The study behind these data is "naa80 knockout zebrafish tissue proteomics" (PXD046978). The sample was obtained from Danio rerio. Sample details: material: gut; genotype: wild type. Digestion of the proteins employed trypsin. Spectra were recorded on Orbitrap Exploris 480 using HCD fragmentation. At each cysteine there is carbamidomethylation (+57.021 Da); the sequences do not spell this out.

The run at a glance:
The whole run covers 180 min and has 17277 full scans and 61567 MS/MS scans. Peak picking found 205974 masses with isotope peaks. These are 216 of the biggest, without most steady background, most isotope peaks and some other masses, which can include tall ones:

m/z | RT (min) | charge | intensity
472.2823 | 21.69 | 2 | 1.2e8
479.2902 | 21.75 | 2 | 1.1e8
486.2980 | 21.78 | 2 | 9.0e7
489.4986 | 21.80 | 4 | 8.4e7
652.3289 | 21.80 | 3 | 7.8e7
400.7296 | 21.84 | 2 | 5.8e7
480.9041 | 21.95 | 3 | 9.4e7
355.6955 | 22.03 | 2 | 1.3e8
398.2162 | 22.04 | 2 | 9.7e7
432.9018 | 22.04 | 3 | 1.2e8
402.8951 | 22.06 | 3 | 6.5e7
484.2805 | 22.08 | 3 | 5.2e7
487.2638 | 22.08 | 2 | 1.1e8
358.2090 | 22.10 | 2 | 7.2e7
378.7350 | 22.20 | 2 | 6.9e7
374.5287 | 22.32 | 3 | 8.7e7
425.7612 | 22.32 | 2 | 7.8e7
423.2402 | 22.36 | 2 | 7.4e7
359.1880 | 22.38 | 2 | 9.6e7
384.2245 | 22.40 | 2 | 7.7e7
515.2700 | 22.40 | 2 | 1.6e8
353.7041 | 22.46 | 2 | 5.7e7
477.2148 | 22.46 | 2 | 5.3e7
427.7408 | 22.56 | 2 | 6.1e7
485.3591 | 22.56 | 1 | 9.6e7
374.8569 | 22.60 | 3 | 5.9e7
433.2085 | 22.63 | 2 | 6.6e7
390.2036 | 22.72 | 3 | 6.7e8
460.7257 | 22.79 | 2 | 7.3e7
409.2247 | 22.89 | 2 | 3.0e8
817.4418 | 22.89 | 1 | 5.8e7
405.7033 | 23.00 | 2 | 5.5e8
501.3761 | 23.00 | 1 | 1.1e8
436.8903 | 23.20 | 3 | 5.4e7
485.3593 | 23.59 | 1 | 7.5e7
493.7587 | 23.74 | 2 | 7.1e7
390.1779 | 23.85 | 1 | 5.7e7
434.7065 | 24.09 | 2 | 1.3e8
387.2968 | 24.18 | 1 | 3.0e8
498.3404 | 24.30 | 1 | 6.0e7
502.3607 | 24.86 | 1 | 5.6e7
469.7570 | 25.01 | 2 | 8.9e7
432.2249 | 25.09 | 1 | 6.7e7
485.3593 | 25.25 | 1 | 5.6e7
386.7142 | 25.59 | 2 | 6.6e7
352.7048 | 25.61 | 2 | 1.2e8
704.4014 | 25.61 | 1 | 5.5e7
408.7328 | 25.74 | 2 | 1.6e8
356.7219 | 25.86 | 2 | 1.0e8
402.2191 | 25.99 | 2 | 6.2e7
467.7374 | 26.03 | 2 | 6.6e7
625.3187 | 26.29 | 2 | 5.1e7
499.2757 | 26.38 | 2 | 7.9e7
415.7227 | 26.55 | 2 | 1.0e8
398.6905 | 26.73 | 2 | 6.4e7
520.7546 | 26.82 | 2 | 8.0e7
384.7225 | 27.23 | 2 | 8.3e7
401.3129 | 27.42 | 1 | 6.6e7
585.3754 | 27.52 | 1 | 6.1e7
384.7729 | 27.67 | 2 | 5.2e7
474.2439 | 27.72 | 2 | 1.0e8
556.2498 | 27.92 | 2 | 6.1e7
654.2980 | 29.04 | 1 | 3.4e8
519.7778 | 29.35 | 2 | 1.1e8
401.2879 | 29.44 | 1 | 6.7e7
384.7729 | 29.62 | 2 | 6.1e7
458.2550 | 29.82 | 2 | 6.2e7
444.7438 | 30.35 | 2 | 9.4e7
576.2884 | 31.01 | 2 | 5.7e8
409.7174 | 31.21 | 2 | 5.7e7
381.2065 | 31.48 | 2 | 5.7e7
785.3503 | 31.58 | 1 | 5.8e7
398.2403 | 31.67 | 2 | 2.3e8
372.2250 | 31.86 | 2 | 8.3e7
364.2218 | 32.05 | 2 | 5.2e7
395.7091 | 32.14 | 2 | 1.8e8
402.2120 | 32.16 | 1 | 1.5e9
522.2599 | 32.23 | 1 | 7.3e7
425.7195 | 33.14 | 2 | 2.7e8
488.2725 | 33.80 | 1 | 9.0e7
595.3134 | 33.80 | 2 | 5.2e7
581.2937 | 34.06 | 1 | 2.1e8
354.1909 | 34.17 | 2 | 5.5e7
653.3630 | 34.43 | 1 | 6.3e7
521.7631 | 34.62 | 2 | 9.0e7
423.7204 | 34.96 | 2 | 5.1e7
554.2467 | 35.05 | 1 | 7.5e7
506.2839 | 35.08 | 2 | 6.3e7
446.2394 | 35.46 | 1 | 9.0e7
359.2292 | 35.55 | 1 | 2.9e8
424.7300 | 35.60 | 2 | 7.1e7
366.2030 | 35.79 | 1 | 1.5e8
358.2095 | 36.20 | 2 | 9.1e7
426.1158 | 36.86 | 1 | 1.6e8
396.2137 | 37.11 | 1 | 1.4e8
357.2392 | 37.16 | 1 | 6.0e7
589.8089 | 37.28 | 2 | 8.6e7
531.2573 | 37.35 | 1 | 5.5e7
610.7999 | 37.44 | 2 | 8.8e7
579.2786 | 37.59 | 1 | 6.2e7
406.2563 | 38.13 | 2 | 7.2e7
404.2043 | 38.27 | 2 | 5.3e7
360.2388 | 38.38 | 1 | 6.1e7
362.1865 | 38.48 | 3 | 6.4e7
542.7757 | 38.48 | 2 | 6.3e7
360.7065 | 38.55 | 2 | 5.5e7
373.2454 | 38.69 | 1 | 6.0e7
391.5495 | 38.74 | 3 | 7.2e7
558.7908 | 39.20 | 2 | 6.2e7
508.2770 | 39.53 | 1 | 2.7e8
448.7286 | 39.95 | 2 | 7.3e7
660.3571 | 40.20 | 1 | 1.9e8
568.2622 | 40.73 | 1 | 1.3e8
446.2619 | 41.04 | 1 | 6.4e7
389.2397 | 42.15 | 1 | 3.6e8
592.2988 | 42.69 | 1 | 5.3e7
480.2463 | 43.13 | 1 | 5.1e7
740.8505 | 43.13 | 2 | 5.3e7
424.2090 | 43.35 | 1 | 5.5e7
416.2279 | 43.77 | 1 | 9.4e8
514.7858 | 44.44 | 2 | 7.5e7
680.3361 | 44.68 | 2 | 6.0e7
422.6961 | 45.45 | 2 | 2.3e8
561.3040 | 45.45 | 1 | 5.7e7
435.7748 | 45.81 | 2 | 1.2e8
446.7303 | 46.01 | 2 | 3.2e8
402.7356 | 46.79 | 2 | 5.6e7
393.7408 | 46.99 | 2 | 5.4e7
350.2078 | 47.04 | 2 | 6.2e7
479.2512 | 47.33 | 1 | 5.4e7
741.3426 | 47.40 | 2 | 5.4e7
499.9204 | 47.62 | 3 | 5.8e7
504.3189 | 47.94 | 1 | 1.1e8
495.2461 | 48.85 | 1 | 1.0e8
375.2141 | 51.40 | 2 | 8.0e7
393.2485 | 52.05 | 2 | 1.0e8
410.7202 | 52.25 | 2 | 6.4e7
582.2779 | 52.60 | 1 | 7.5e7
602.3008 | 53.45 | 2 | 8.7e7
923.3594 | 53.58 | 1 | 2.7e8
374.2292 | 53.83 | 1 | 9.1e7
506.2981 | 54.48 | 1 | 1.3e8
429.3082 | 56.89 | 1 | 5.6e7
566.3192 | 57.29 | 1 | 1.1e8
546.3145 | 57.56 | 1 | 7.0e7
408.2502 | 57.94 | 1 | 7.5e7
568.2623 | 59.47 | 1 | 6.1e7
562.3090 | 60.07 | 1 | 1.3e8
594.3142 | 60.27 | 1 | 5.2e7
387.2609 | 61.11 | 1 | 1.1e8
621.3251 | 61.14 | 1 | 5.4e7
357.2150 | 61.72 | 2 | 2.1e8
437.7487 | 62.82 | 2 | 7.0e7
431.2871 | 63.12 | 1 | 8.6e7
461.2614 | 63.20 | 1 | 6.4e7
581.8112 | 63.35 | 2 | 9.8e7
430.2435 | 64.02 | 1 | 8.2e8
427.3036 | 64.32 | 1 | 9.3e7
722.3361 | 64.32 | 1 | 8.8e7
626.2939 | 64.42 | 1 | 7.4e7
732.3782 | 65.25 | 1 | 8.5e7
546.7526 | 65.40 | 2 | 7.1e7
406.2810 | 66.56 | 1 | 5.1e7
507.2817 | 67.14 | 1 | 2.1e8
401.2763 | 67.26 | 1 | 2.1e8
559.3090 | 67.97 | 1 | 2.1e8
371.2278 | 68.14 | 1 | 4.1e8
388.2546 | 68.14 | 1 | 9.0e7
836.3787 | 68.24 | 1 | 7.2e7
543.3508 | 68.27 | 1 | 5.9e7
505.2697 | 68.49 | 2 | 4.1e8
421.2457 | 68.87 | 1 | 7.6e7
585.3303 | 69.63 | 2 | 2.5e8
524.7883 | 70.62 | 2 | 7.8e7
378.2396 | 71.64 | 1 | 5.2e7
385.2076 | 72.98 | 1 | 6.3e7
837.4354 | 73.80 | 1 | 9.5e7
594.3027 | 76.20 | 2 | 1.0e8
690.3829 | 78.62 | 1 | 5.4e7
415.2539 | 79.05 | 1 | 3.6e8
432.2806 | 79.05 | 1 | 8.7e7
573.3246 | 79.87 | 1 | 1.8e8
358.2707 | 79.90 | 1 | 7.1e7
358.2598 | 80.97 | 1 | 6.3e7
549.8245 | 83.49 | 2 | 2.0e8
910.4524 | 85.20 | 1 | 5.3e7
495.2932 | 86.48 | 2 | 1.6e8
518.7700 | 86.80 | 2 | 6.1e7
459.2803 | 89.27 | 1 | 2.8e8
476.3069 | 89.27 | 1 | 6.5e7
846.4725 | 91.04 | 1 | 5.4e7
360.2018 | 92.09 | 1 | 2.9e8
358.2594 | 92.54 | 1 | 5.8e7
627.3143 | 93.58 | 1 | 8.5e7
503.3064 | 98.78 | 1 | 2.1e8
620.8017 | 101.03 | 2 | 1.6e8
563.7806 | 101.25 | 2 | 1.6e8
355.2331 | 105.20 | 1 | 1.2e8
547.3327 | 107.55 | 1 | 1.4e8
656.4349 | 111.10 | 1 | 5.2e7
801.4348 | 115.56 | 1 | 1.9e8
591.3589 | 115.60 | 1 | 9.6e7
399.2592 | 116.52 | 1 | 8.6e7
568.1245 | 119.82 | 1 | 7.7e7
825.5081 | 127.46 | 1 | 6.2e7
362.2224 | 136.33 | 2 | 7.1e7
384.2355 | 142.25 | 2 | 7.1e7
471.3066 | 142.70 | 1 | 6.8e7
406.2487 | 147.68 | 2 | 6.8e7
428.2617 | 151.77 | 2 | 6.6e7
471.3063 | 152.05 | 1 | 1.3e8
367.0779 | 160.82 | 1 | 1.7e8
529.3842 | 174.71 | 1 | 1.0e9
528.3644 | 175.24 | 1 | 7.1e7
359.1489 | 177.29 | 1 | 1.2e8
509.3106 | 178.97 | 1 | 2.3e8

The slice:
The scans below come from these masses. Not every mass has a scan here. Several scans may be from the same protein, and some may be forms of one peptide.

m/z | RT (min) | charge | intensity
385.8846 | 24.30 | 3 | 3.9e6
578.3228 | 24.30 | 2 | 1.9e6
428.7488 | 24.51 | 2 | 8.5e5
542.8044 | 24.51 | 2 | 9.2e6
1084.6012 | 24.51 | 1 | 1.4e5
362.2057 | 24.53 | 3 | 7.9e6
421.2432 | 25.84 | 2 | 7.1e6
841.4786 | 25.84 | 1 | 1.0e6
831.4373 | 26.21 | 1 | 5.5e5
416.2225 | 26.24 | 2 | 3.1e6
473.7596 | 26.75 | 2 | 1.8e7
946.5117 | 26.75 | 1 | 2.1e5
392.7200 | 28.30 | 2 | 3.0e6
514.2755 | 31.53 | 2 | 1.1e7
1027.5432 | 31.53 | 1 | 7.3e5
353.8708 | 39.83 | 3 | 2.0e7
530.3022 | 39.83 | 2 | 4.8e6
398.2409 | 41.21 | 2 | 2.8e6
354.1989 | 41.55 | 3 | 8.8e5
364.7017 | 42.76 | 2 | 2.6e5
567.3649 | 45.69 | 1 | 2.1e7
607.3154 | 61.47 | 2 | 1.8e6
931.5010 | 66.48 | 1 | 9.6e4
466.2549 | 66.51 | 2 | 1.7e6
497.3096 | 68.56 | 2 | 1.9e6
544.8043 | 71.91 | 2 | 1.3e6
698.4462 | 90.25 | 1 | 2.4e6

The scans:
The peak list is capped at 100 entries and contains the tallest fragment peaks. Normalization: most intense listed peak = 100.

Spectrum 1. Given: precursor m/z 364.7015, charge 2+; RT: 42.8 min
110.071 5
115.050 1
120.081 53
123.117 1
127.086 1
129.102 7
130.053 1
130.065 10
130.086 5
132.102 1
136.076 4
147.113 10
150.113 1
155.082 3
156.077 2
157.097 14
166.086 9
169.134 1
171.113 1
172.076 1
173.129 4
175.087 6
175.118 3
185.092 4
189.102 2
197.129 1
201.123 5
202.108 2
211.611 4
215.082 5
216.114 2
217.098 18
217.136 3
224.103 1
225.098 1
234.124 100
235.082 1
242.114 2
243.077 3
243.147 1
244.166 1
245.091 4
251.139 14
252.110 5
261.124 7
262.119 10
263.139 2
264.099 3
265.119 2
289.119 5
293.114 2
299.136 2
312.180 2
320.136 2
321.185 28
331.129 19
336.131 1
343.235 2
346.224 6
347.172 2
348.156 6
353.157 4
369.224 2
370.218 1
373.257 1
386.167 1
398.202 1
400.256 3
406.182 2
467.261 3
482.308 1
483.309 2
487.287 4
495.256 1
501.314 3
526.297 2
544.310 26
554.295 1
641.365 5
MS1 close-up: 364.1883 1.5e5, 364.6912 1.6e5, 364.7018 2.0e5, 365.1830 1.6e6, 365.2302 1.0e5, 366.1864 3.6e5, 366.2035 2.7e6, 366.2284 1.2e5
Peak identities: 147.113: y1 +K, 343.235: y3 +PV, 400.256: y4 +G, 487.287: y5 +S, 544.310: y6 +G, 641.365: y7 +P, 321.185: y7^2, 185.092: b2 +SP, 242.114: b3 +G, 386.167: b5 +SG, 129.102: y1-18, 130.086: y1-17, 526.297: y6-18, 312.180: y7-18^2, 224.103: b3-18, 157.097: a2, 299.136: internal PGSG, 495.256: internal PGSGPV
Peptide call: SPGSGPVK [0.99]
From: Hemoglobin subunit alpha (hbaa1, Q90487) (or a close relative)

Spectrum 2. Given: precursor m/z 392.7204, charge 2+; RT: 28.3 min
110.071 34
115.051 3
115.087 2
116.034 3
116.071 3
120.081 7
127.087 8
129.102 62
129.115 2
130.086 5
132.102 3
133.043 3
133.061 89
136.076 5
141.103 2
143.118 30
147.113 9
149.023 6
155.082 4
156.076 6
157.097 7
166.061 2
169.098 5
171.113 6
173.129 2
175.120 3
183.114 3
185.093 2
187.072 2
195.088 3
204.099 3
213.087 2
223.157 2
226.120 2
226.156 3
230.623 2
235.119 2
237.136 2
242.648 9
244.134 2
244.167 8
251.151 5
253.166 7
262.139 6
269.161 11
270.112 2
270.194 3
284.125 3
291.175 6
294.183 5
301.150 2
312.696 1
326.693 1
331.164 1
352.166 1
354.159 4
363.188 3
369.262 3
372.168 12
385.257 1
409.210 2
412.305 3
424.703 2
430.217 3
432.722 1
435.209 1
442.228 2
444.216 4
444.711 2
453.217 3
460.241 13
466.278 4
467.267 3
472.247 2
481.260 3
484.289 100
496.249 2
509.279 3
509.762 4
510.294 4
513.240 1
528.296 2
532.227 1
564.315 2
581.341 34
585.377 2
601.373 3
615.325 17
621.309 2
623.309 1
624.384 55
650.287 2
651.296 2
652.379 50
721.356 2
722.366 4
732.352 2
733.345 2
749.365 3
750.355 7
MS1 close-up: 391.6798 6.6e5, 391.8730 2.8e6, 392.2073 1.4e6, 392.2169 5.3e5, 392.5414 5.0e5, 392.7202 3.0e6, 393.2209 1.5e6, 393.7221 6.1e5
Peak identities: 133.061: y1 +N, 204.099: y2 +A, 301.150: y3 +P, 270.194: b2 +LR, 369.262: b3 +V, 484.289: b4 +D, 242.648: b4^2, 581.341: b5 +P, 291.175: b5^2, 652.379: b6 +A, 326.693: b6^2, 115.051: y1-18, 116.034: y1-17, 187.072: y2-17, 284.125: y3-17, 253.166: b2-17, 466.278: b4-18, 467.267: b4-17, 564.315: b5-17, 624.384: a6, 141.103: internal PA-28, 169.098: internal PA, 185.093: internal DP-28, 213.087: internal DP, 129.115: immonium R
Peptide call: LRVDPAN [0.90]
From: Hemoglobin subunit alpha (hbaa1, Q90487) (or a close relative)

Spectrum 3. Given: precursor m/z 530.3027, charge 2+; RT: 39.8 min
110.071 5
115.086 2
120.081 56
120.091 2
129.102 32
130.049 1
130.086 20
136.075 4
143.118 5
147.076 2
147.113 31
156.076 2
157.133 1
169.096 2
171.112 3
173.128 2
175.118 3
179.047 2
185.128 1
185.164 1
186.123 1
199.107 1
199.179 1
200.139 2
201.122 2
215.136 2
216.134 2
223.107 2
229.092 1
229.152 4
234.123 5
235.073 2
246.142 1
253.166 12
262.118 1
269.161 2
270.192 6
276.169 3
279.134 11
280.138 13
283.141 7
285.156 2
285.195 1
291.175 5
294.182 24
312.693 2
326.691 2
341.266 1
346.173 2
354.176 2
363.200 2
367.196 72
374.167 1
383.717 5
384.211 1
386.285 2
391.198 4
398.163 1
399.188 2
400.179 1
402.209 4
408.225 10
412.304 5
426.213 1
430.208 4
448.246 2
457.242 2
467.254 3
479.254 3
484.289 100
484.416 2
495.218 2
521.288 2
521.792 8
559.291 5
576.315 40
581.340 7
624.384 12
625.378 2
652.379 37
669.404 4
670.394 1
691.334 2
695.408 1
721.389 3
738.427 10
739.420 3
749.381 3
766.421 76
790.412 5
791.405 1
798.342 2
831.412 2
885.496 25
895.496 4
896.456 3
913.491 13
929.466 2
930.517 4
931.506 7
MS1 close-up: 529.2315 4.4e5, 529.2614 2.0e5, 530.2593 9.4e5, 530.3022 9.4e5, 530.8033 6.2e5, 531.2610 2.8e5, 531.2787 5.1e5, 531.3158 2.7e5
Against scan 2, this peptide measures about 275.16 Da heavier. Recurring here: that scan's b2, b4, b5, b5^2, b6 and b6^2. Shifted by that mass: that scan's y1 to 408.225 (y3 here), y3 to 576.315 (y5 here).
Peak identities: 147.113: y1 +K, 294.182: y2 +F, 408.225: y3 +N, 576.315: y5 +PA, 691.334: y6 +D, 346.173: y6^2, 790.412: y7 +V, 270.192: b2 +LR, 484.289: b4 +VD, 581.340: b5 +P, 291.175: b5^2, 652.379: b6 +A, 326.691: b6^2, 766.421: b7 +N, 383.717: b7^2, 913.491: b8 +F, 457.242: b8^2, 129.102: y1-18, 130.086: y1-17, 276.169: y2-18, 391.198: y3-17, 559.291: y5-17, 253.166: b2-17, 896.456: b8-17, 448.246: b8-18^2, 341.266: a3, 624.384: a6, 738.427: a7, 885.496: a8, 521.792: parent-17^2, 169.096: internal PA, 234.123: internal NF-28, 262.118: internal NF, 283.141: internal PAN, 430.208: internal PANF, 120.081: immonium F
Peptide call: LRVDPANFK [0.99]
From: Hemoglobin subunit alpha (hbaa1, Q90487) (or a close relative)

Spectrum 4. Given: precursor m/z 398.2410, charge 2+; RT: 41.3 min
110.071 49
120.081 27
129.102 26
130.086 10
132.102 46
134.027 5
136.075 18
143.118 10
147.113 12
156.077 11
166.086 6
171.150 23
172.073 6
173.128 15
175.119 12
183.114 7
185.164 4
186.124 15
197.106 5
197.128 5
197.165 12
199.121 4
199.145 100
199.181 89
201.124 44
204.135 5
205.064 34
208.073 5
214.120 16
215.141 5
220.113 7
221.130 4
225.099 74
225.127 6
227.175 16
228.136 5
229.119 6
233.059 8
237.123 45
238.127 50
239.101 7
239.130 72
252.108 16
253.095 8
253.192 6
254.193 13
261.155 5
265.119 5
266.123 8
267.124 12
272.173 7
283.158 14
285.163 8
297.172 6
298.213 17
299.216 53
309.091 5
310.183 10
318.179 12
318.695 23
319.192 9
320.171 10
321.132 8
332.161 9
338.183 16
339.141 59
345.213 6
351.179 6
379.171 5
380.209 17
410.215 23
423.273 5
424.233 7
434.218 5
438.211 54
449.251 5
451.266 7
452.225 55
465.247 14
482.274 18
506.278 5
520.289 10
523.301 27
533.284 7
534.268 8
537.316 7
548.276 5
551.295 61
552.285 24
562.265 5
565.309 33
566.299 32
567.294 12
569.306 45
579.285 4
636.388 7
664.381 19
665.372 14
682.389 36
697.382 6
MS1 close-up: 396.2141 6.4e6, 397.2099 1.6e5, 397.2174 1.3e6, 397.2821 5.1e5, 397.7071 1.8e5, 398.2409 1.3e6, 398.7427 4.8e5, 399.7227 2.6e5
Peak identities: 132.102: y1 +I, 345.213: y3 +NV, 482.274: y4 +H, 569.306: y5 +S, 682.389: y6 +L, 227.175: b2 +IL, 451.266: b4 +SH, 565.309: b5 +N, 283.158: b5^2, 664.381: b6 +V, 465.247: y4-17, 551.295: y5-18, 199.181: a2, 423.273: a4, 537.316: a5, 636.388: a6, 320.171: internal LSH-18, 321.132: internal SHN-18, 338.183: internal LSH, 339.141: internal SHN, 351.179: internal HNV, 438.211: internal SHNV, 452.225: internal LSHN, 110.071: immonium H
Peptide call: ILSHNVI [0.99]
From: Hemoglobin subunit alpha (hbaa1, Q90487) (or a close relative)

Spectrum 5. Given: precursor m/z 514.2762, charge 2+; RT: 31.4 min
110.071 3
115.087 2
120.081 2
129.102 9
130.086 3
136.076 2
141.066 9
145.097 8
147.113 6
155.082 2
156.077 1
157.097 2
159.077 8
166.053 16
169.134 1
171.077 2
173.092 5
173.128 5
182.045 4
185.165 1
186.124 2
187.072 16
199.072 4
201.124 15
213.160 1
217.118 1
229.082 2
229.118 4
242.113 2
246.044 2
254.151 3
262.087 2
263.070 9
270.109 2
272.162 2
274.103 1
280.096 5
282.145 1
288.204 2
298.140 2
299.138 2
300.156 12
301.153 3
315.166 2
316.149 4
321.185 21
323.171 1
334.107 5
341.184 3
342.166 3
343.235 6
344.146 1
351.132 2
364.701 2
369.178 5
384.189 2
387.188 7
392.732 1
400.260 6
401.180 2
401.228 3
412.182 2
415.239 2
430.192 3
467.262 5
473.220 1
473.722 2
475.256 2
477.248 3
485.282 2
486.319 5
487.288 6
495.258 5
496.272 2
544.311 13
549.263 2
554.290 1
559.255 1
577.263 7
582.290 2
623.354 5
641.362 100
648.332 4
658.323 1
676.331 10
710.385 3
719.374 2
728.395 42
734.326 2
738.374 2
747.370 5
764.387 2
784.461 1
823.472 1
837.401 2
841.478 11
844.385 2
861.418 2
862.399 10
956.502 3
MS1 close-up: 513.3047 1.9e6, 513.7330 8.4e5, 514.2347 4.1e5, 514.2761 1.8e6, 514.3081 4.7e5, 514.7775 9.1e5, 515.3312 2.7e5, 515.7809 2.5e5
Against scan 1, the neutral mass is about 299.15 Da heavier. The peaks in common include that scan's y1, y3, y4, y5, y6, y7 and y7^2.
Peak identities: 147.113: y1 +K, 343.235: y3 +PV, 400.260: y4 +G, 487.288: y5 +S, 544.311: y6 +G, 641.362: y7 +P, 321.185: y7^2, 728.395: y8 +S, 364.701: y8^2, 841.478: y9 +L, 956.502: y10 +D, 187.072: b2 +AD, 300.156: b3 +L, 387.188: b4 +S, 129.102: y1-18, 130.086: y1-17, 623.354: y7-18, 710.385: y8-18, 823.472: y9-18, 282.145: b3-18, 369.178: b4-18, 159.077: a2, 272.162: a3, 155.082: internal PG, 173.128: internal LS-28, 201.124: internal LS, 229.118: internal DL, 242.113: internal SPG, 254.151: internal GPV, 298.140: internal DLS-18, 299.138: internal PGSG, 316.149: internal DLS, 341.184: internal SGPV, 495.258: internal PGSGPV
Peptide call: ADLSPGSGPVK [0.99]
From: Hemoglobin subunit alpha (hbaa1, Q90487) (or a close relative)

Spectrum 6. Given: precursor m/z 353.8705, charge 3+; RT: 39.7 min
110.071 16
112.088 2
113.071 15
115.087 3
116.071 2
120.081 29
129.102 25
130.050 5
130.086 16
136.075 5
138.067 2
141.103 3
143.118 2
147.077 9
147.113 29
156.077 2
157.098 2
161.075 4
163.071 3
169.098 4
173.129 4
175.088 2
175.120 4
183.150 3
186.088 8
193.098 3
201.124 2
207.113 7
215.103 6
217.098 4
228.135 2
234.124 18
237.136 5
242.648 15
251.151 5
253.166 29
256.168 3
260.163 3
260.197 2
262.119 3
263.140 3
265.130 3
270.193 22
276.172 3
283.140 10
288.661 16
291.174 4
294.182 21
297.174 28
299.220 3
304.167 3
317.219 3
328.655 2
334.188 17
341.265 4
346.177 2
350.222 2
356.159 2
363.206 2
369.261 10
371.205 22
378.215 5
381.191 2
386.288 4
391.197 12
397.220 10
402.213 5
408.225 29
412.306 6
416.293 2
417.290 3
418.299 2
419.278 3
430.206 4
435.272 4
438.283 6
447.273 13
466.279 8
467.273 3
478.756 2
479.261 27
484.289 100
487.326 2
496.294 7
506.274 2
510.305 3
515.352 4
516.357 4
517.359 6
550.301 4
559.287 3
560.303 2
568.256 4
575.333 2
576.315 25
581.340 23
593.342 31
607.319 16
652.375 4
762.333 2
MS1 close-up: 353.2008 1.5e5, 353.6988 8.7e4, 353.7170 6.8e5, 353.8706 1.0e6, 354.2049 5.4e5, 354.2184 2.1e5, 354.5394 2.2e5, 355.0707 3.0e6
Same neutral mass as scan 3, at another charge and at about the same time. Shared peaks include scan 3's b5, b5^2, b6, y1, y2, y3, y5 and y6^2.
Peak identities: 147.113: y1 +K, 294.182: y2 +F, 408.225: y3 +N, 479.261: y4 +A, 576.315: y5 +P, 288.661: y5^2, 346.177: y6^2 +D, 270.193: b2 +LR, 369.261: b3 +V, 484.289: b4 +D, 242.648: b4^2, 581.340: b5 +P, 291.174: b5^2, 652.375: b6 +A, 129.102: y1-18, 130.086: y1-17, 276.172: y2-18, 391.197: y3-17, 559.287: y5-17, 253.166: b2-17, 466.279: b4-18, 341.265: a3, 141.103: internal PA-28, 169.098: internal PA, 186.088: internal AN, 215.103: internal VD, 234.124: internal NF-28, 262.119: internal NF, 283.140: internal PAN, 371.205: internal RVD, 430.206: internal PANF, 112.088: immonium R-17, 120.081: immonium F
Peptide call: LRVDPANFK [0.99]
From: Hemoglobin subunit alpha (hbaa1, Q90487) (or a close relative)

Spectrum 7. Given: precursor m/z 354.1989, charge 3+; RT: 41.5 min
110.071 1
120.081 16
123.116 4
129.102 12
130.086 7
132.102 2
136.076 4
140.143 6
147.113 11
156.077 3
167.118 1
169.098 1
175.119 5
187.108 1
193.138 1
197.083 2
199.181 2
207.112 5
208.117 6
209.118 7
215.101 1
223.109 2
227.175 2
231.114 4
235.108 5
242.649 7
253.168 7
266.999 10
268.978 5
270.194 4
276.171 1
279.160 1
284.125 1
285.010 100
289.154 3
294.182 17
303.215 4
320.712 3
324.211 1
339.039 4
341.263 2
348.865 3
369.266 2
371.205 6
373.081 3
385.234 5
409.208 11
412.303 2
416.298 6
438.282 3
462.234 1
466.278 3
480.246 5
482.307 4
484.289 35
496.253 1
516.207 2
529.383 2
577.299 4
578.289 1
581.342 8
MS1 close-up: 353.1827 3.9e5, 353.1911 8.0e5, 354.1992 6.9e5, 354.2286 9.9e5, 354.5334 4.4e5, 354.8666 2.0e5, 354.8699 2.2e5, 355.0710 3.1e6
Relative to scan 3, this peptide measures about 0.98 Da heavier. Recurring here: scan 3's b2, b4, b5, y1 and y2. Shifted by that mass: scan 3's y3 to 409.208, y5 to 577.299.
Peak identities: 147.113: y1 +K, 294.182: y2 +F, 409.208: y3 +N(deam), 480.246: y4 +A, 577.299: y5 +P, 289.154: y5^2, 270.194: b2 +LR, 484.289: b4 +VD, 242.649: b4^2, 581.342: b5 +P, 129.102: y1-18, 130.086: y1-17, 276.171: y2-18, 462.234: y4-18, 253.168: b2-17, 466.278: b4-18, 341.263: a3, 284.125: internal DPA, 371.205: internal RVD, 120.081: immonium F
Peptide call: LRVDPAN(deam)FK [0.99]
From: Hemoglobin subunit alpha (hbaa1, Q90487) (or a close relative)

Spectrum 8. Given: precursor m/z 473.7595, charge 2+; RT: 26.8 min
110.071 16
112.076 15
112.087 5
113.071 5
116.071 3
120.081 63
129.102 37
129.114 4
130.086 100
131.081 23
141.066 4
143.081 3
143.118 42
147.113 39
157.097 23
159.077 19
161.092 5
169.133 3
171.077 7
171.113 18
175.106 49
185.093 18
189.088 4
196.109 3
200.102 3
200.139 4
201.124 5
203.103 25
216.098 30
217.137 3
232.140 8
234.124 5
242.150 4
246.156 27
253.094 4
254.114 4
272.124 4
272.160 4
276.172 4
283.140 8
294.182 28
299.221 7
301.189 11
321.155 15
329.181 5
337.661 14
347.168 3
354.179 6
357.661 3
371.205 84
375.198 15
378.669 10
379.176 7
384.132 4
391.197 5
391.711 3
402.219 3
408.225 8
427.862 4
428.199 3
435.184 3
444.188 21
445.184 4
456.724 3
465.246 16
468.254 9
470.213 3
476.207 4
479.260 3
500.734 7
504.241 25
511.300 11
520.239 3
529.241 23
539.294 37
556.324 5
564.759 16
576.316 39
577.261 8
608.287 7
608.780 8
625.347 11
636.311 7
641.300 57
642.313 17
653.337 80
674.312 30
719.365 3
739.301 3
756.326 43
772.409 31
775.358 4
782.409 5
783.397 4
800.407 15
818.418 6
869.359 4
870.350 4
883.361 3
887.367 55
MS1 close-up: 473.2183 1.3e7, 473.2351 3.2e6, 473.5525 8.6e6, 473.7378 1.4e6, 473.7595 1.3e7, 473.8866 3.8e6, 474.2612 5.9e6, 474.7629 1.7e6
Compared with scan 6, this peptide measures about 113.09 Da lighter. Recurring here: that scan's y1, y2, y3, y4 and y5. Shifted by that mass: scan 6's b4 to 371.205 (b3 here), b5 to 468.254 (b4 here), b6 to 539.294 (b5 here).
Peak identities: 147.113: y1 +K, 294.182: y2 +F, 408.225: y3 +N, 479.260: y4 +A, 576.316: y5 +P, 371.205: b3 +RVD, 468.254: b4 +P, 539.294: b5 +A, 653.337: b6 +N, 800.407: b7 +F, 129.102: y1-18, 130.086: y1-17, 276.172: y2-18, 391.197: y3-17, 674.312: y6-17, 337.661: y6-17^2, 354.179: b3-17, 636.311: b6-17, 129.114: a1, 511.300: a5, 772.409: a7, 465.246: parent-17^2, 283.140: internal PAN, 112.087: immonium R-17, 120.081: immonium F
Peptide call: RVDPANFK [0.99]
From: Hemoglobin subunit alpha (hbaa1, Q90487) (or a close relative)

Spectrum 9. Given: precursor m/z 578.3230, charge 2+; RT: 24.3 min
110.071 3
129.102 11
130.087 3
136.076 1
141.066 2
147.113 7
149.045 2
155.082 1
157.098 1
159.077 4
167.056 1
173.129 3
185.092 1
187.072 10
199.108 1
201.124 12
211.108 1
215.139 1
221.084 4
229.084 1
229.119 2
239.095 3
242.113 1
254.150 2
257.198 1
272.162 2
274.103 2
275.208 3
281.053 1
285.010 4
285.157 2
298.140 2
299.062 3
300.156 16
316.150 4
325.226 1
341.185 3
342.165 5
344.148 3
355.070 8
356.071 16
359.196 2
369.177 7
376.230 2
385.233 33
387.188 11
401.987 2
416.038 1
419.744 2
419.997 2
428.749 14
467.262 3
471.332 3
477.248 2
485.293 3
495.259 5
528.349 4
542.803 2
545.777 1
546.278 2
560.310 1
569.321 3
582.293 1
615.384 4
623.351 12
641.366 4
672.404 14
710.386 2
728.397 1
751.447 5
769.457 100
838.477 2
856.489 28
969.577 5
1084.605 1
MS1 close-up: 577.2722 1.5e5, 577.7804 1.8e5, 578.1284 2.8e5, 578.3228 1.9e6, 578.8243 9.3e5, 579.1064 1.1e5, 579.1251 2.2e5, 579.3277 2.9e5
Against scan 5, the neutral mass is about 128.09 Da heavier. Recurring here: scan 5's b2, b3, b4 and y1. Moved by the same mass: scan 5's y3 to 471.332 (y4 here), y4 to 528.349 (y5 here), y5 to 615.384 (y6 here), y6 to 672.404 (y7 here), y7 to 769.457 (y8 here).
Peak identities: 147.113: y1 +K, 275.208: y2 +K, 471.332: y4 +PV, 528.349: y5 +G, 615.384: y6 +S, 672.404: y7 +G, 769.457: y8 +P, 385.233: y8^2, 856.489: y9 +S, 428.749: y9^2, 969.577: y10 +L, 485.293: y10^2, 1084.605: y11 +D, 542.803: y11^2, 187.072: b2 +AD, 300.156: b3 +L, 387.188: b4 +S, 129.102: y1-18, 130.087: y1-17, 257.198: y2-18, 751.447: y8-18, 376.230: y8-18^2, 838.477: y9-18, 419.744: y9-18^2, 369.177: b4-18, 159.077: a2, 272.162: a3, 359.196: a4, 569.321: parent-18^2, 155.082: internal PG, 157.098: internal SP-28, 173.129: internal LS-28, 185.092: internal SP, 201.124: internal LS, 229.119: internal DL, 242.113: internal SPG, 254.150: internal GPV, 298.140: internal DLS-18, 316.150: internal DLS, 325.226: internal PVK, 341.185: internal SGPV, 495.259: internal PGSGPV
Peptide call: ADLSPGSGPVKK [0.99]
From: Hemoglobin subunit alpha (hbaa1, Q90487) (or a close relative)

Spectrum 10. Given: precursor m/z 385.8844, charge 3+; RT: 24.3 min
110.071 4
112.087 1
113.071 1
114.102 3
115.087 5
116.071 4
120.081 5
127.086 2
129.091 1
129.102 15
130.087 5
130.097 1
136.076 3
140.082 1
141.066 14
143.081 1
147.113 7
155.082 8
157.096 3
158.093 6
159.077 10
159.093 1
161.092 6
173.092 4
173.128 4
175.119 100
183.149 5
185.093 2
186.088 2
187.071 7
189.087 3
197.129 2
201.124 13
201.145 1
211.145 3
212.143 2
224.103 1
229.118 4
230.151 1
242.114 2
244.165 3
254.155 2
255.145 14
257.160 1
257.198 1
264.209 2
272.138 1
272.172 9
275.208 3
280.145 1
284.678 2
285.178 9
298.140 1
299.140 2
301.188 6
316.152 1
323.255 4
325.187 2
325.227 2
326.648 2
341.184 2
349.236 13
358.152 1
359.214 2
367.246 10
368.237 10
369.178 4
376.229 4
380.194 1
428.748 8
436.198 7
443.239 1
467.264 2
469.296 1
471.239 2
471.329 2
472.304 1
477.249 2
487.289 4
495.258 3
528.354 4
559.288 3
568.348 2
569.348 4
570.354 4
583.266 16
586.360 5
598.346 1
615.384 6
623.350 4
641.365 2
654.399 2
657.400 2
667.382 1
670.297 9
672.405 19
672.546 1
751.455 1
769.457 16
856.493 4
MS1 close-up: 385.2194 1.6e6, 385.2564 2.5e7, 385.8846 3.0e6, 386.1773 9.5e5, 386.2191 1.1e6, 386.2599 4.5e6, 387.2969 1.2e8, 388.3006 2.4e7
Same neutral mass as scan 9, in a different charge state and at about the same time. Shared peaks include that scan's y2, y4, y5, y6, y7, y8, y9 and y9^2.
Peak identities: 147.113: y1 +K, 275.208: y2 +K, 471.329: y4 +PV, 528.354: y5 +G, 615.384: y6 +S, 672.405: y7 +G, 769.457: y8 +P, 856.493: y9 +S, 428.748: y9^2, 187.071: b2 +AD, 129.102: y1-18, 130.087: y1-17, 257.198: y2-18, 654.399: y7-18, 376.229: y8-18^2, 369.178: b4-18, 159.077: a2, 224.103: internal SPG-18, 242.114: internal SPG, 298.140: internal DLS-18, 316.152: internal DLS, 341.184: internal SGPV, 495.258: internal PGSGPV
Peptide call: ADLSPGSGPVKK [0.99]
From: Hemoglobin subunit alpha (hbaa1, Q90487) (or a close relative)

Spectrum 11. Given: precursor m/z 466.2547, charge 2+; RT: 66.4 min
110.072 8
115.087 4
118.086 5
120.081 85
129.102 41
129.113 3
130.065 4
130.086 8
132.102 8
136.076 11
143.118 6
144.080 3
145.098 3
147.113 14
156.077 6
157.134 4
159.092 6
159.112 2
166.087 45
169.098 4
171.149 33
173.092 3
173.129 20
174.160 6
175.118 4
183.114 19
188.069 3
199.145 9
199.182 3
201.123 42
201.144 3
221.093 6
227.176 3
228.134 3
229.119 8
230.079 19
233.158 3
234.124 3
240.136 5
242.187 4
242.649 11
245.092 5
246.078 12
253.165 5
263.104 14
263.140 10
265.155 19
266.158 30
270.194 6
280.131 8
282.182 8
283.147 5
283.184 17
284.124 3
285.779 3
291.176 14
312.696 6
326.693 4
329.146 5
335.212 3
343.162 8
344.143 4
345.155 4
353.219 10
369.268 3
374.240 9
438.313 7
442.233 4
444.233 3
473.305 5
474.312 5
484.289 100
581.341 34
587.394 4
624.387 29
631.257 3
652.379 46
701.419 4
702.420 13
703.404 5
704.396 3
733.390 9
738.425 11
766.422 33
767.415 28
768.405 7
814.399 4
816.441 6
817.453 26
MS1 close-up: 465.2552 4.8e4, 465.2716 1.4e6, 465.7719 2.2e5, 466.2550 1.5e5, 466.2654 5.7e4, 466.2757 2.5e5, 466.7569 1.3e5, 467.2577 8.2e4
Relative to scan 6, this peptide measures about 128.09 Da lighter. Recurring here: scan 6's b2, b4, b4^2, b5, b5^2 and b6. Moved by the same mass: that scan's y2 to 166.087 (y1 here), y3 to 280.131 (y2 here).
Peak identities: 166.087: y1 +F, 280.131: y2 +N, 270.194: b2 +LR, 484.289: b4 +VD, 242.649: b4^2, 581.341: b5 +P, 291.176: b5^2, 652.379: b6 +A, 326.693: b6^2, 766.422: b7 +N, 263.104: y2-17, 253.165: b2-17, 624.387: a6, 738.425: a7, 284.124: internal DPA, 120.081: immonium F, 129.113: immonium R
Peptide call: LRVDPANF [0.98]
From: Hemoglobin subunit alpha (hbaa1, Q90487) (or a close relative)

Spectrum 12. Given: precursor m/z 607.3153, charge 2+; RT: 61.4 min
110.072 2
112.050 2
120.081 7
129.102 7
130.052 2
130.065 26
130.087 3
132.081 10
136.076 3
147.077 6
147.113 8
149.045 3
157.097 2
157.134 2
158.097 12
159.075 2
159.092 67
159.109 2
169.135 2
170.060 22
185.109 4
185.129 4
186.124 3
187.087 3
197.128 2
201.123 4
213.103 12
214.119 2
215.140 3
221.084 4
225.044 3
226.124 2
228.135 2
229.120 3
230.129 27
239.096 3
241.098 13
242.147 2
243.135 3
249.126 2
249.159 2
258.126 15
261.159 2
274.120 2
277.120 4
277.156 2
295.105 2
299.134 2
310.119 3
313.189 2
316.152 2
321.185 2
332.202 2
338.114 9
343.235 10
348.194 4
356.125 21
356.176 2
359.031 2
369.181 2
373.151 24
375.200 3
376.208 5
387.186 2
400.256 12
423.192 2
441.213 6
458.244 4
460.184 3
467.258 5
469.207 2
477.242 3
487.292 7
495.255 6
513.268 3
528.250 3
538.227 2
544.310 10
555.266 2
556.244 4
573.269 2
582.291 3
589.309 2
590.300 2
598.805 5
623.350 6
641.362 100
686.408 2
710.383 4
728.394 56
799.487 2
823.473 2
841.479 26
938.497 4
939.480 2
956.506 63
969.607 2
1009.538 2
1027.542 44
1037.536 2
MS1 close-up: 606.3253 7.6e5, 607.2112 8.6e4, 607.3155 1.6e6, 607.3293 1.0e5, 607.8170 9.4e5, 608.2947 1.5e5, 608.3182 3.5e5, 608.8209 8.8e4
Against scan 5, the neutral mass is about 186.08 Da heavier. Shared peaks include scan 5's y4, y5, y6, y7, y7^2, y8, y9 and y10. Moved by the same mass: scan 5's b2 to 373.151 (b3 here), b4 to 573.269 (b5 here).
Peak identities: 147.113: y1 +K, 343.235: y3 +PV, 400.256: y4 +G, 487.292: y5 +S, 544.310: y6 +G, 641.362: y7 +P, 321.185: y7^2, 728.394: y8 +S, 841.479: y9 +L, 956.506: y10 +D, 1027.542: y11 +A, 258.126: b2 +WA, 373.151: b3 +D, 573.269: b5 +LS, 129.102: y1-18, 130.087: y1-17, 623.350: y7-18, 710.383: y8-18, 823.473: y9-18, 938.497: y10-18, 939.480: y10-17, 1009.538: y11-18, 230.129: a2, 598.805: parent-17^2, 169.135: internal PV-28, 197.128: internal PV, 201.123: internal LS, 229.120: internal DL, 299.134: internal PGSG, 316.152: internal DLS, 387.186: internal ADLS, 495.255: internal PGSGPV, 159.092: immonium W
Peptide call: WADLSPGSGPVK [0.99]
From: Hemoglobin subunit alpha (hbaa1, Q90487) (or a close relative)

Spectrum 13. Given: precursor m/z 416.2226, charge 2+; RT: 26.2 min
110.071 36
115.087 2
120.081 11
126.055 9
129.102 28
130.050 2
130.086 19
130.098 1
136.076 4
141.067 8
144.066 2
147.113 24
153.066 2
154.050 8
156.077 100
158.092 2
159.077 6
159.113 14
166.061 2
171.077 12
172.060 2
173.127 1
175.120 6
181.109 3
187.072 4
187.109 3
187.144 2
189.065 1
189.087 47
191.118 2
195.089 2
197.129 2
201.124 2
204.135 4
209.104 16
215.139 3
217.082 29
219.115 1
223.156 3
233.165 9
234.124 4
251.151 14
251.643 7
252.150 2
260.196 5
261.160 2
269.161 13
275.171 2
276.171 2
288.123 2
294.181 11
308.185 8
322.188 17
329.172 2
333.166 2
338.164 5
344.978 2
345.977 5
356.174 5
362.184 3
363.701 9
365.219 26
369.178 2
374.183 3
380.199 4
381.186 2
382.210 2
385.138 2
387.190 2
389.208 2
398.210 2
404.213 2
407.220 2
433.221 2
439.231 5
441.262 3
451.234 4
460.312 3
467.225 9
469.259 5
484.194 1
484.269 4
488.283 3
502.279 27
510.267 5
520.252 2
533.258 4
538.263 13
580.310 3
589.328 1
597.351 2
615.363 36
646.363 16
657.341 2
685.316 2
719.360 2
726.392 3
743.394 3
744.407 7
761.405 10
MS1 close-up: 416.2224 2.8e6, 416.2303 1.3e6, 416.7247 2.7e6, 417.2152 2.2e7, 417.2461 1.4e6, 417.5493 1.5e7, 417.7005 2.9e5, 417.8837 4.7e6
Peak identities: 147.113: y1 +K, 294.181: y2 +F, 365.219: y3 +A, 502.279: y4 +H, 251.643: y4^2, 615.363: y5 +L, 308.185: y5^2, 744.407: y6 +E, 217.082: b2 +SE, 467.225: b4 +LH, 538.263: b5 +A, 129.102: y1-18, 130.086: y1-17, 276.171: y2-18, 484.269: y4-18, 726.392: y6-18, 363.701: y6-18^2, 520.252: b5-18, 189.087: a2, 439.231: a4, 510.267: a5, 407.220: parent-18^2, 181.109: internal HA-28, 191.118: internal AF-28, 209.104: internal HA, 219.115: internal AF, 223.156: internal LH-28, 251.151: internal LH, 322.188: internal LHA, 356.174: internal HAF, 451.234: internal ELHA, 469.259: internal LHAF, 110.071: immonium H, 120.081: immonium F
Peptide call: SELHAFK [0.99]
From: Hemoglobin subunit alpha (hbaa1, Q90487) (or a close relative)

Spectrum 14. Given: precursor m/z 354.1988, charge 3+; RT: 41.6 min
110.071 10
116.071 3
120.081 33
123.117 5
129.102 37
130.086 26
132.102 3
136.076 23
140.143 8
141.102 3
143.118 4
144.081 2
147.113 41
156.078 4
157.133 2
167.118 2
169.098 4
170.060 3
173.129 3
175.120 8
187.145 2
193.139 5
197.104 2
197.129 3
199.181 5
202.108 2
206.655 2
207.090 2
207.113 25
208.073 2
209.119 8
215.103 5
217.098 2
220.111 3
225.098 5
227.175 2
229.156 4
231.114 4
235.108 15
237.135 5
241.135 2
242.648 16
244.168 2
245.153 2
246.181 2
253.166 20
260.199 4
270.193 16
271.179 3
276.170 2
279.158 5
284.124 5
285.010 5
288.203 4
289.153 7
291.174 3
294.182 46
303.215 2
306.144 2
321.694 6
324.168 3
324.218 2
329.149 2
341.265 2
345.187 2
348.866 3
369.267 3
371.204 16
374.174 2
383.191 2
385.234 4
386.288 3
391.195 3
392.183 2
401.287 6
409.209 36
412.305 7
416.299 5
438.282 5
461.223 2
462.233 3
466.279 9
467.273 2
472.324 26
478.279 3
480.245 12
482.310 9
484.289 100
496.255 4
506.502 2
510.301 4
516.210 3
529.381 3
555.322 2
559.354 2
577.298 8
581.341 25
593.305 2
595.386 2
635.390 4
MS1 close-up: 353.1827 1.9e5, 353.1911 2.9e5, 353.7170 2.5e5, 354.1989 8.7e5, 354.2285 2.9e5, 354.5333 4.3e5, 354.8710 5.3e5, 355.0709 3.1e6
The same precursor as scan 7 and at about the same time. Recurring here: scan 7's b4^2, b5, y1, y2, y3, y4, y5 and y5^2.
Peak identities: 147.113: y1 +K, 294.182: y2 +F, 409.209: y3 +N(deam), 480.245: y4 +A, 577.298: y5 +P, 289.153: y5^2, 270.193: b2 +LR, 484.289: b4 +VD, 242.648: b4^2, 581.341: b5 +P, 291.174: b5^2, 129.102: y1-18, 130.086: y1-17, 276.170: y2-18, 391.195: y3-18, 392.183: y3-17, 462.233: y4-18, 253.166: b2-17, 466.279: b4-18, 341.265: a3, 141.102: internal PA-28, 169.098: internal PA, 215.103: internal VD, 284.124: internal DPA, 371.204: internal RVD, 383.191: internal VDPA, 120.081: immonium F
Peptide call: LRVDPAN(deam)FK [0.99]
From: Hemoglobin subunit alpha (hbaa1, Q90487) (or a close relative)

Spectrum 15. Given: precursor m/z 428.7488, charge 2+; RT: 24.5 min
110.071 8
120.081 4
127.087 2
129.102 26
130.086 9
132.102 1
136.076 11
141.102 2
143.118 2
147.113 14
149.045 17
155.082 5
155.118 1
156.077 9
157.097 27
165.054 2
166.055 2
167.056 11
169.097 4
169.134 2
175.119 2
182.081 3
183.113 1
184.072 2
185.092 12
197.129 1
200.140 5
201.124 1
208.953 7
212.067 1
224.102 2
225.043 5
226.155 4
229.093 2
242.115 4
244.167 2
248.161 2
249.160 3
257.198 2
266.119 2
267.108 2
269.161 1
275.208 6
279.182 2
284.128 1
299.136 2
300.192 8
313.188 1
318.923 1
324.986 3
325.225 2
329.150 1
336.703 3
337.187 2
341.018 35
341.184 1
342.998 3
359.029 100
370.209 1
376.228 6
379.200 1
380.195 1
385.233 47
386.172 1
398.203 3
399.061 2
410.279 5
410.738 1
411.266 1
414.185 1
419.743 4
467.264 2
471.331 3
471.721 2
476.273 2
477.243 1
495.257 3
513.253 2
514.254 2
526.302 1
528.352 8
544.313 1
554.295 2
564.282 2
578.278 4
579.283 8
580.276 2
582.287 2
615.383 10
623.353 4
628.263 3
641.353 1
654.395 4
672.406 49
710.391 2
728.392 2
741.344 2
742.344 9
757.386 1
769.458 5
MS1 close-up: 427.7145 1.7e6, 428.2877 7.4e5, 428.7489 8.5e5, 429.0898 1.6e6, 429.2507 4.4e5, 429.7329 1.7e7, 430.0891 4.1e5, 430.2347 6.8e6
Relative to scan 1, this peptide measures about 128.09 Da heavier. Recurring here: scan 1's b2, b3, b5 and y1. Moved by the same mass: that scan's y3 to 471.331 (y4 here), y4 to 528.352 (y5 here), y5 to 615.383 (y6 here), y6 to 672.406 (y7 here), y7 to 769.458 (y8 here).
Peak identities: 147.113: y1 +K, 275.208: y2 +K, 471.331: y4 +PV, 528.352: y5 +G, 615.383: y6 +S, 672.406: y7 +G, 336.703: y7^2, 769.458: y8 +P, 385.233: y8^2, 185.092: b2 +SP, 242.115: b3 +G, 329.150: b4 +S, 386.172: b5 +G, 582.287: b7 +PV, 710.391: b8 +K, 129.102: y1-18, 130.086: y1-17, 257.198: y2-18, 654.395: y7-18, 376.228: y8-18^2, 224.102: b3-18, 564.282: b7-18, 157.097: a2, 554.295: a7, 419.743: parent-18^2, 299.136: internal PGSG, 325.225: internal PVK, 341.184: internal SGPV, 495.257: internal PGSGPV
Peptide call: SPGSGPVKK [0.99]
From: Hemoglobin subunit alpha (hbaa1, Q90487) (or a close relative)

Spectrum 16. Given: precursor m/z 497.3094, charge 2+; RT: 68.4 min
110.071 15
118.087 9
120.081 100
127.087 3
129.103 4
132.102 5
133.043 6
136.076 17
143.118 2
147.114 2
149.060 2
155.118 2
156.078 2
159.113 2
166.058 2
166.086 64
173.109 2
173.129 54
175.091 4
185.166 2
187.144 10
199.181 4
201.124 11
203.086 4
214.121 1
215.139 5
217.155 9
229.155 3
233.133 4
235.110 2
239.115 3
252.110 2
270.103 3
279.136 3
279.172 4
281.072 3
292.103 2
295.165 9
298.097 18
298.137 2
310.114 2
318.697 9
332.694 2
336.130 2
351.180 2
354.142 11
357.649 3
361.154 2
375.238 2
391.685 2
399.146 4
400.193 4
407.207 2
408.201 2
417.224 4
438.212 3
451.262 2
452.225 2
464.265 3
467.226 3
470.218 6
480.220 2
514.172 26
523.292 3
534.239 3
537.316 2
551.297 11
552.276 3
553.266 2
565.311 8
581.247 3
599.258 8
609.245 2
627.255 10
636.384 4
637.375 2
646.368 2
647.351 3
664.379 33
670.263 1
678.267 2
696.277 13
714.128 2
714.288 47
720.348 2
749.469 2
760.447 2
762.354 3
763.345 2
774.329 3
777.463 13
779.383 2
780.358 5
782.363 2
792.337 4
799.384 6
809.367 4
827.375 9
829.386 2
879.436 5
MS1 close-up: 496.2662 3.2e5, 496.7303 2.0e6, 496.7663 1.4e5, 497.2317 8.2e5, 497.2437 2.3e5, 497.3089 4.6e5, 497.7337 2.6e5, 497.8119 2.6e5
Peak identities: 118.087: y1 +V, 217.155: y2 +V, 565.311: b5, 664.379: b6 +V, 332.694: b6^2, 777.463: b7 +I, 646.368: b6-18, 647.351: b6-17, 199.181: a2, 537.316: a5, 636.384: a6, 749.469: a7, 110.071: immonium H
Peptide call: ILSHNVIVV [0.70]
From: Hemoglobin subunit alpha (hbaa1, Q90487) (or a close relative), if the peptide is right

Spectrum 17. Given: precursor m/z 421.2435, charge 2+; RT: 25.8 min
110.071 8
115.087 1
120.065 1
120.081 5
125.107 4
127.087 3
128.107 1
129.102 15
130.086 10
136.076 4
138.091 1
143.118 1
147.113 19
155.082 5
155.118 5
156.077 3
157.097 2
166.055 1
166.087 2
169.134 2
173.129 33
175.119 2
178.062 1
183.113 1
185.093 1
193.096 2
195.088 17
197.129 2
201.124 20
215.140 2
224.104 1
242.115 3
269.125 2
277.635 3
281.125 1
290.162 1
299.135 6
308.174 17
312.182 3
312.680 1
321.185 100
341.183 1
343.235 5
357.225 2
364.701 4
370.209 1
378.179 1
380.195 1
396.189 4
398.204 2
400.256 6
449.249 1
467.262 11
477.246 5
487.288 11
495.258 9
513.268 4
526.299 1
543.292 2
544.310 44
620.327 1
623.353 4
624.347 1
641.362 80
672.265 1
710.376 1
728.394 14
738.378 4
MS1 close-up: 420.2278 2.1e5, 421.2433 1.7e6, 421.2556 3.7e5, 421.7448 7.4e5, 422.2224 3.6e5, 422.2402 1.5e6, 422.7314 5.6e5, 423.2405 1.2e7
Against scan 1, the neutral mass is about 113.08 Da heavier. Recurring here: scan 1's y1, y3, y4, y5, y6, y7 and y7^2.
Peak identities: 147.113: y1 +K, 343.235: y3 +PV, 400.256: y4 +G, 487.288: y5 +S, 544.310: y6 +G, 641.362: y7 +P, 321.185: y7^2, 728.394: y8 +S, 364.701: y8^2, 201.124: b2 +LS, 129.102: y1-18, 130.086: y1-17, 526.299: y6-18, 623.353: y7-18, 312.182: y7-18^2, 183.113: b2-18, 173.129: a2, 127.087: internal PG-28, 155.082: internal PG, 157.097: internal SP-28, 169.134: internal PV-28, 185.093: internal SP, 197.129: internal PV, 224.104: internal SPG-18, 242.115: internal SPG, 299.135: internal PGSG, 341.183: internal SGPV, 396.189: internal PGSGP, 495.258: internal PGSGPV
Peptide call: LSPGSGPVK [0.99]
From: Hemoglobin subunit alpha (hbaa1, Q90487) (or a close relative)

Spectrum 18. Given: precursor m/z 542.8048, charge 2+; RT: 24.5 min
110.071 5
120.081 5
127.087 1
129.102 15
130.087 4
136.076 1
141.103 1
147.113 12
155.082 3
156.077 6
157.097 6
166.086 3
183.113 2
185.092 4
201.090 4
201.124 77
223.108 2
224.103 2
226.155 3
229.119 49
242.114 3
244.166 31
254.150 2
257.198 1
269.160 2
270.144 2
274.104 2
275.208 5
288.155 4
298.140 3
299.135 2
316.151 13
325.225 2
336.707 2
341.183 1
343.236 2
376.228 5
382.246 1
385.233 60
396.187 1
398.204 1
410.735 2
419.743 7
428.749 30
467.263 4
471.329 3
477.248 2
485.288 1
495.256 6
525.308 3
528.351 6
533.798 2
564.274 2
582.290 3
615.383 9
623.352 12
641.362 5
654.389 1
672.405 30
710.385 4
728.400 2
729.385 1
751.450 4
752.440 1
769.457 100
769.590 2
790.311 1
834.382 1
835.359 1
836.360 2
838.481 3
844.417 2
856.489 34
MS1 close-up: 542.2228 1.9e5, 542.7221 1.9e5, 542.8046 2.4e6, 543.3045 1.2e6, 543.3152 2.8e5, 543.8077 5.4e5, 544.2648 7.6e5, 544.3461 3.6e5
Relative to scan 10, this peptide measures about 71.04 Da lighter. The peaks in common include that scan's y2, y4, y5, y6, y7, y8, y9 and y9^2.
Peak identities: 147.113: y1 +K, 275.208: y2 +K, 471.329: y4 +PV, 528.351: y5 +G, 615.383: y6 +S, 672.405: y7 +G, 336.707: y7^2, 769.457: y8 +P, 385.233: y8^2, 856.489: y9 +S, 428.749: y9^2, 485.288: y10^2 +L, 229.119: b2 +DL, 316.151: b3 +S, 129.102: y1-18, 130.087: y1-17, 257.198: y2-18, 654.389: y7-18, 751.450: y8-18, 376.228: y8-18^2, 838.481: y9-18, 419.743: y9-18^2, 298.140: b3-18, 201.124: a2, 288.155: a3, 533.798: parent-18^2, 127.087: internal PG-28, 155.082: internal PG, 157.097: internal SP-28, 185.092: internal SP, 224.103: internal SPG-18, 242.114: internal SPG, 254.150: internal GPV, 299.135: internal PGSG, 325.225: internal PVK, 341.183: internal SGPV, 382.246: internal GPVK, 396.187: internal PGSGP, 495.256: internal PGSGPV
Peptide call: DLSPGSGPVKK [0.99]
From: Hemoglobin subunit alpha (hbaa1, Q90487) (or a close relative)

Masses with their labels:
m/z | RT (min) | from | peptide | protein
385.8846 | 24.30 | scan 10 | ADLSPGSGPVKK | hbaa1 (or a close relative)
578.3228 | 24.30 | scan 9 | ADLSPGSGPVKK | hbaa1 (or a close relative)
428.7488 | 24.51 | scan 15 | SPGSGPVKK | hbaa1 (or a close relative)
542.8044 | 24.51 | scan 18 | DLSPGSGPVKK | hbaa1 (or a close relative)
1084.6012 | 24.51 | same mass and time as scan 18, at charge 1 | DLSPGSGPVKK | hbaa1 (or a close relative)
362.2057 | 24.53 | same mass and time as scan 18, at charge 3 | DLSPGSGPVKK | hbaa1 (or a close relative)
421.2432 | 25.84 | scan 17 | LSPGSGPVK | hbaa1 (or a close relative)
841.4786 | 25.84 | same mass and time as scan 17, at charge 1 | LSPGSGPVK | hbaa1 (or a close relative)
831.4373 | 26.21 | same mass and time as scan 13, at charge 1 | SELHAFK | hbaa1 (or a close relative)
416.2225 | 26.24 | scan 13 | SELHAFK | hbaa1 (or a close relative)
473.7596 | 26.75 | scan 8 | RVDPANFK | hbaa1 (or a close relative)
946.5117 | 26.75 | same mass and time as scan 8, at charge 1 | RVDPANFK | hbaa1 (or a close relative)
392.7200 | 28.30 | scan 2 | LRVDPAN | hbaa1 (or a close relative)
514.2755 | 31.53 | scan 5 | ADLSPGSGPVK | hbaa1 (or a close relative)
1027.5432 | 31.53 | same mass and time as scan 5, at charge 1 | ADLSPGSGPVK | hbaa1 (or a close relative)
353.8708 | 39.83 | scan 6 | LRVDPANFK | hbaa1 (or a close relative)
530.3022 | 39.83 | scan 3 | LRVDPANFK | hbaa1 (or a close relative)
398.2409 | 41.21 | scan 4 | ILSHNVI | hbaa1 (or a close relative)
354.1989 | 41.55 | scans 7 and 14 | LRVDPAN(deam)FK | hbaa1 (or a close relative)
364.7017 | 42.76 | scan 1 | SPGSGPVK | hbaa1 (or a close relative)
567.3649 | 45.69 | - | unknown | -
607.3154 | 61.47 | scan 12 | WADLSPGSGPVK | hbaa1 (or a close relative)
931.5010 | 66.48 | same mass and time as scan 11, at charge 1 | LRVDPANF | hbaa1 (or a close relative)
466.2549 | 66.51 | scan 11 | LRVDPANF | hbaa1 (or a close relative)
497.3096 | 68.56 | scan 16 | ILSHNVIVV (uncertain) | hbaa1 (or a close relative), if the peptide is right
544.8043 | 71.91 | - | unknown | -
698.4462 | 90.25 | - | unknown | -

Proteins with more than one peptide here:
- Scans 1, 2, 3, 4, 5, 6, 7, 8, 9, 10, 11, 12, 13, 14, 15, 17 and 18: 13 peptides of Hemoglobin subunit alpha (hbaa1, Q90487). These scans cover residues 47-59 and 86-108 of its 143 residues. Scan 16 may belong here too.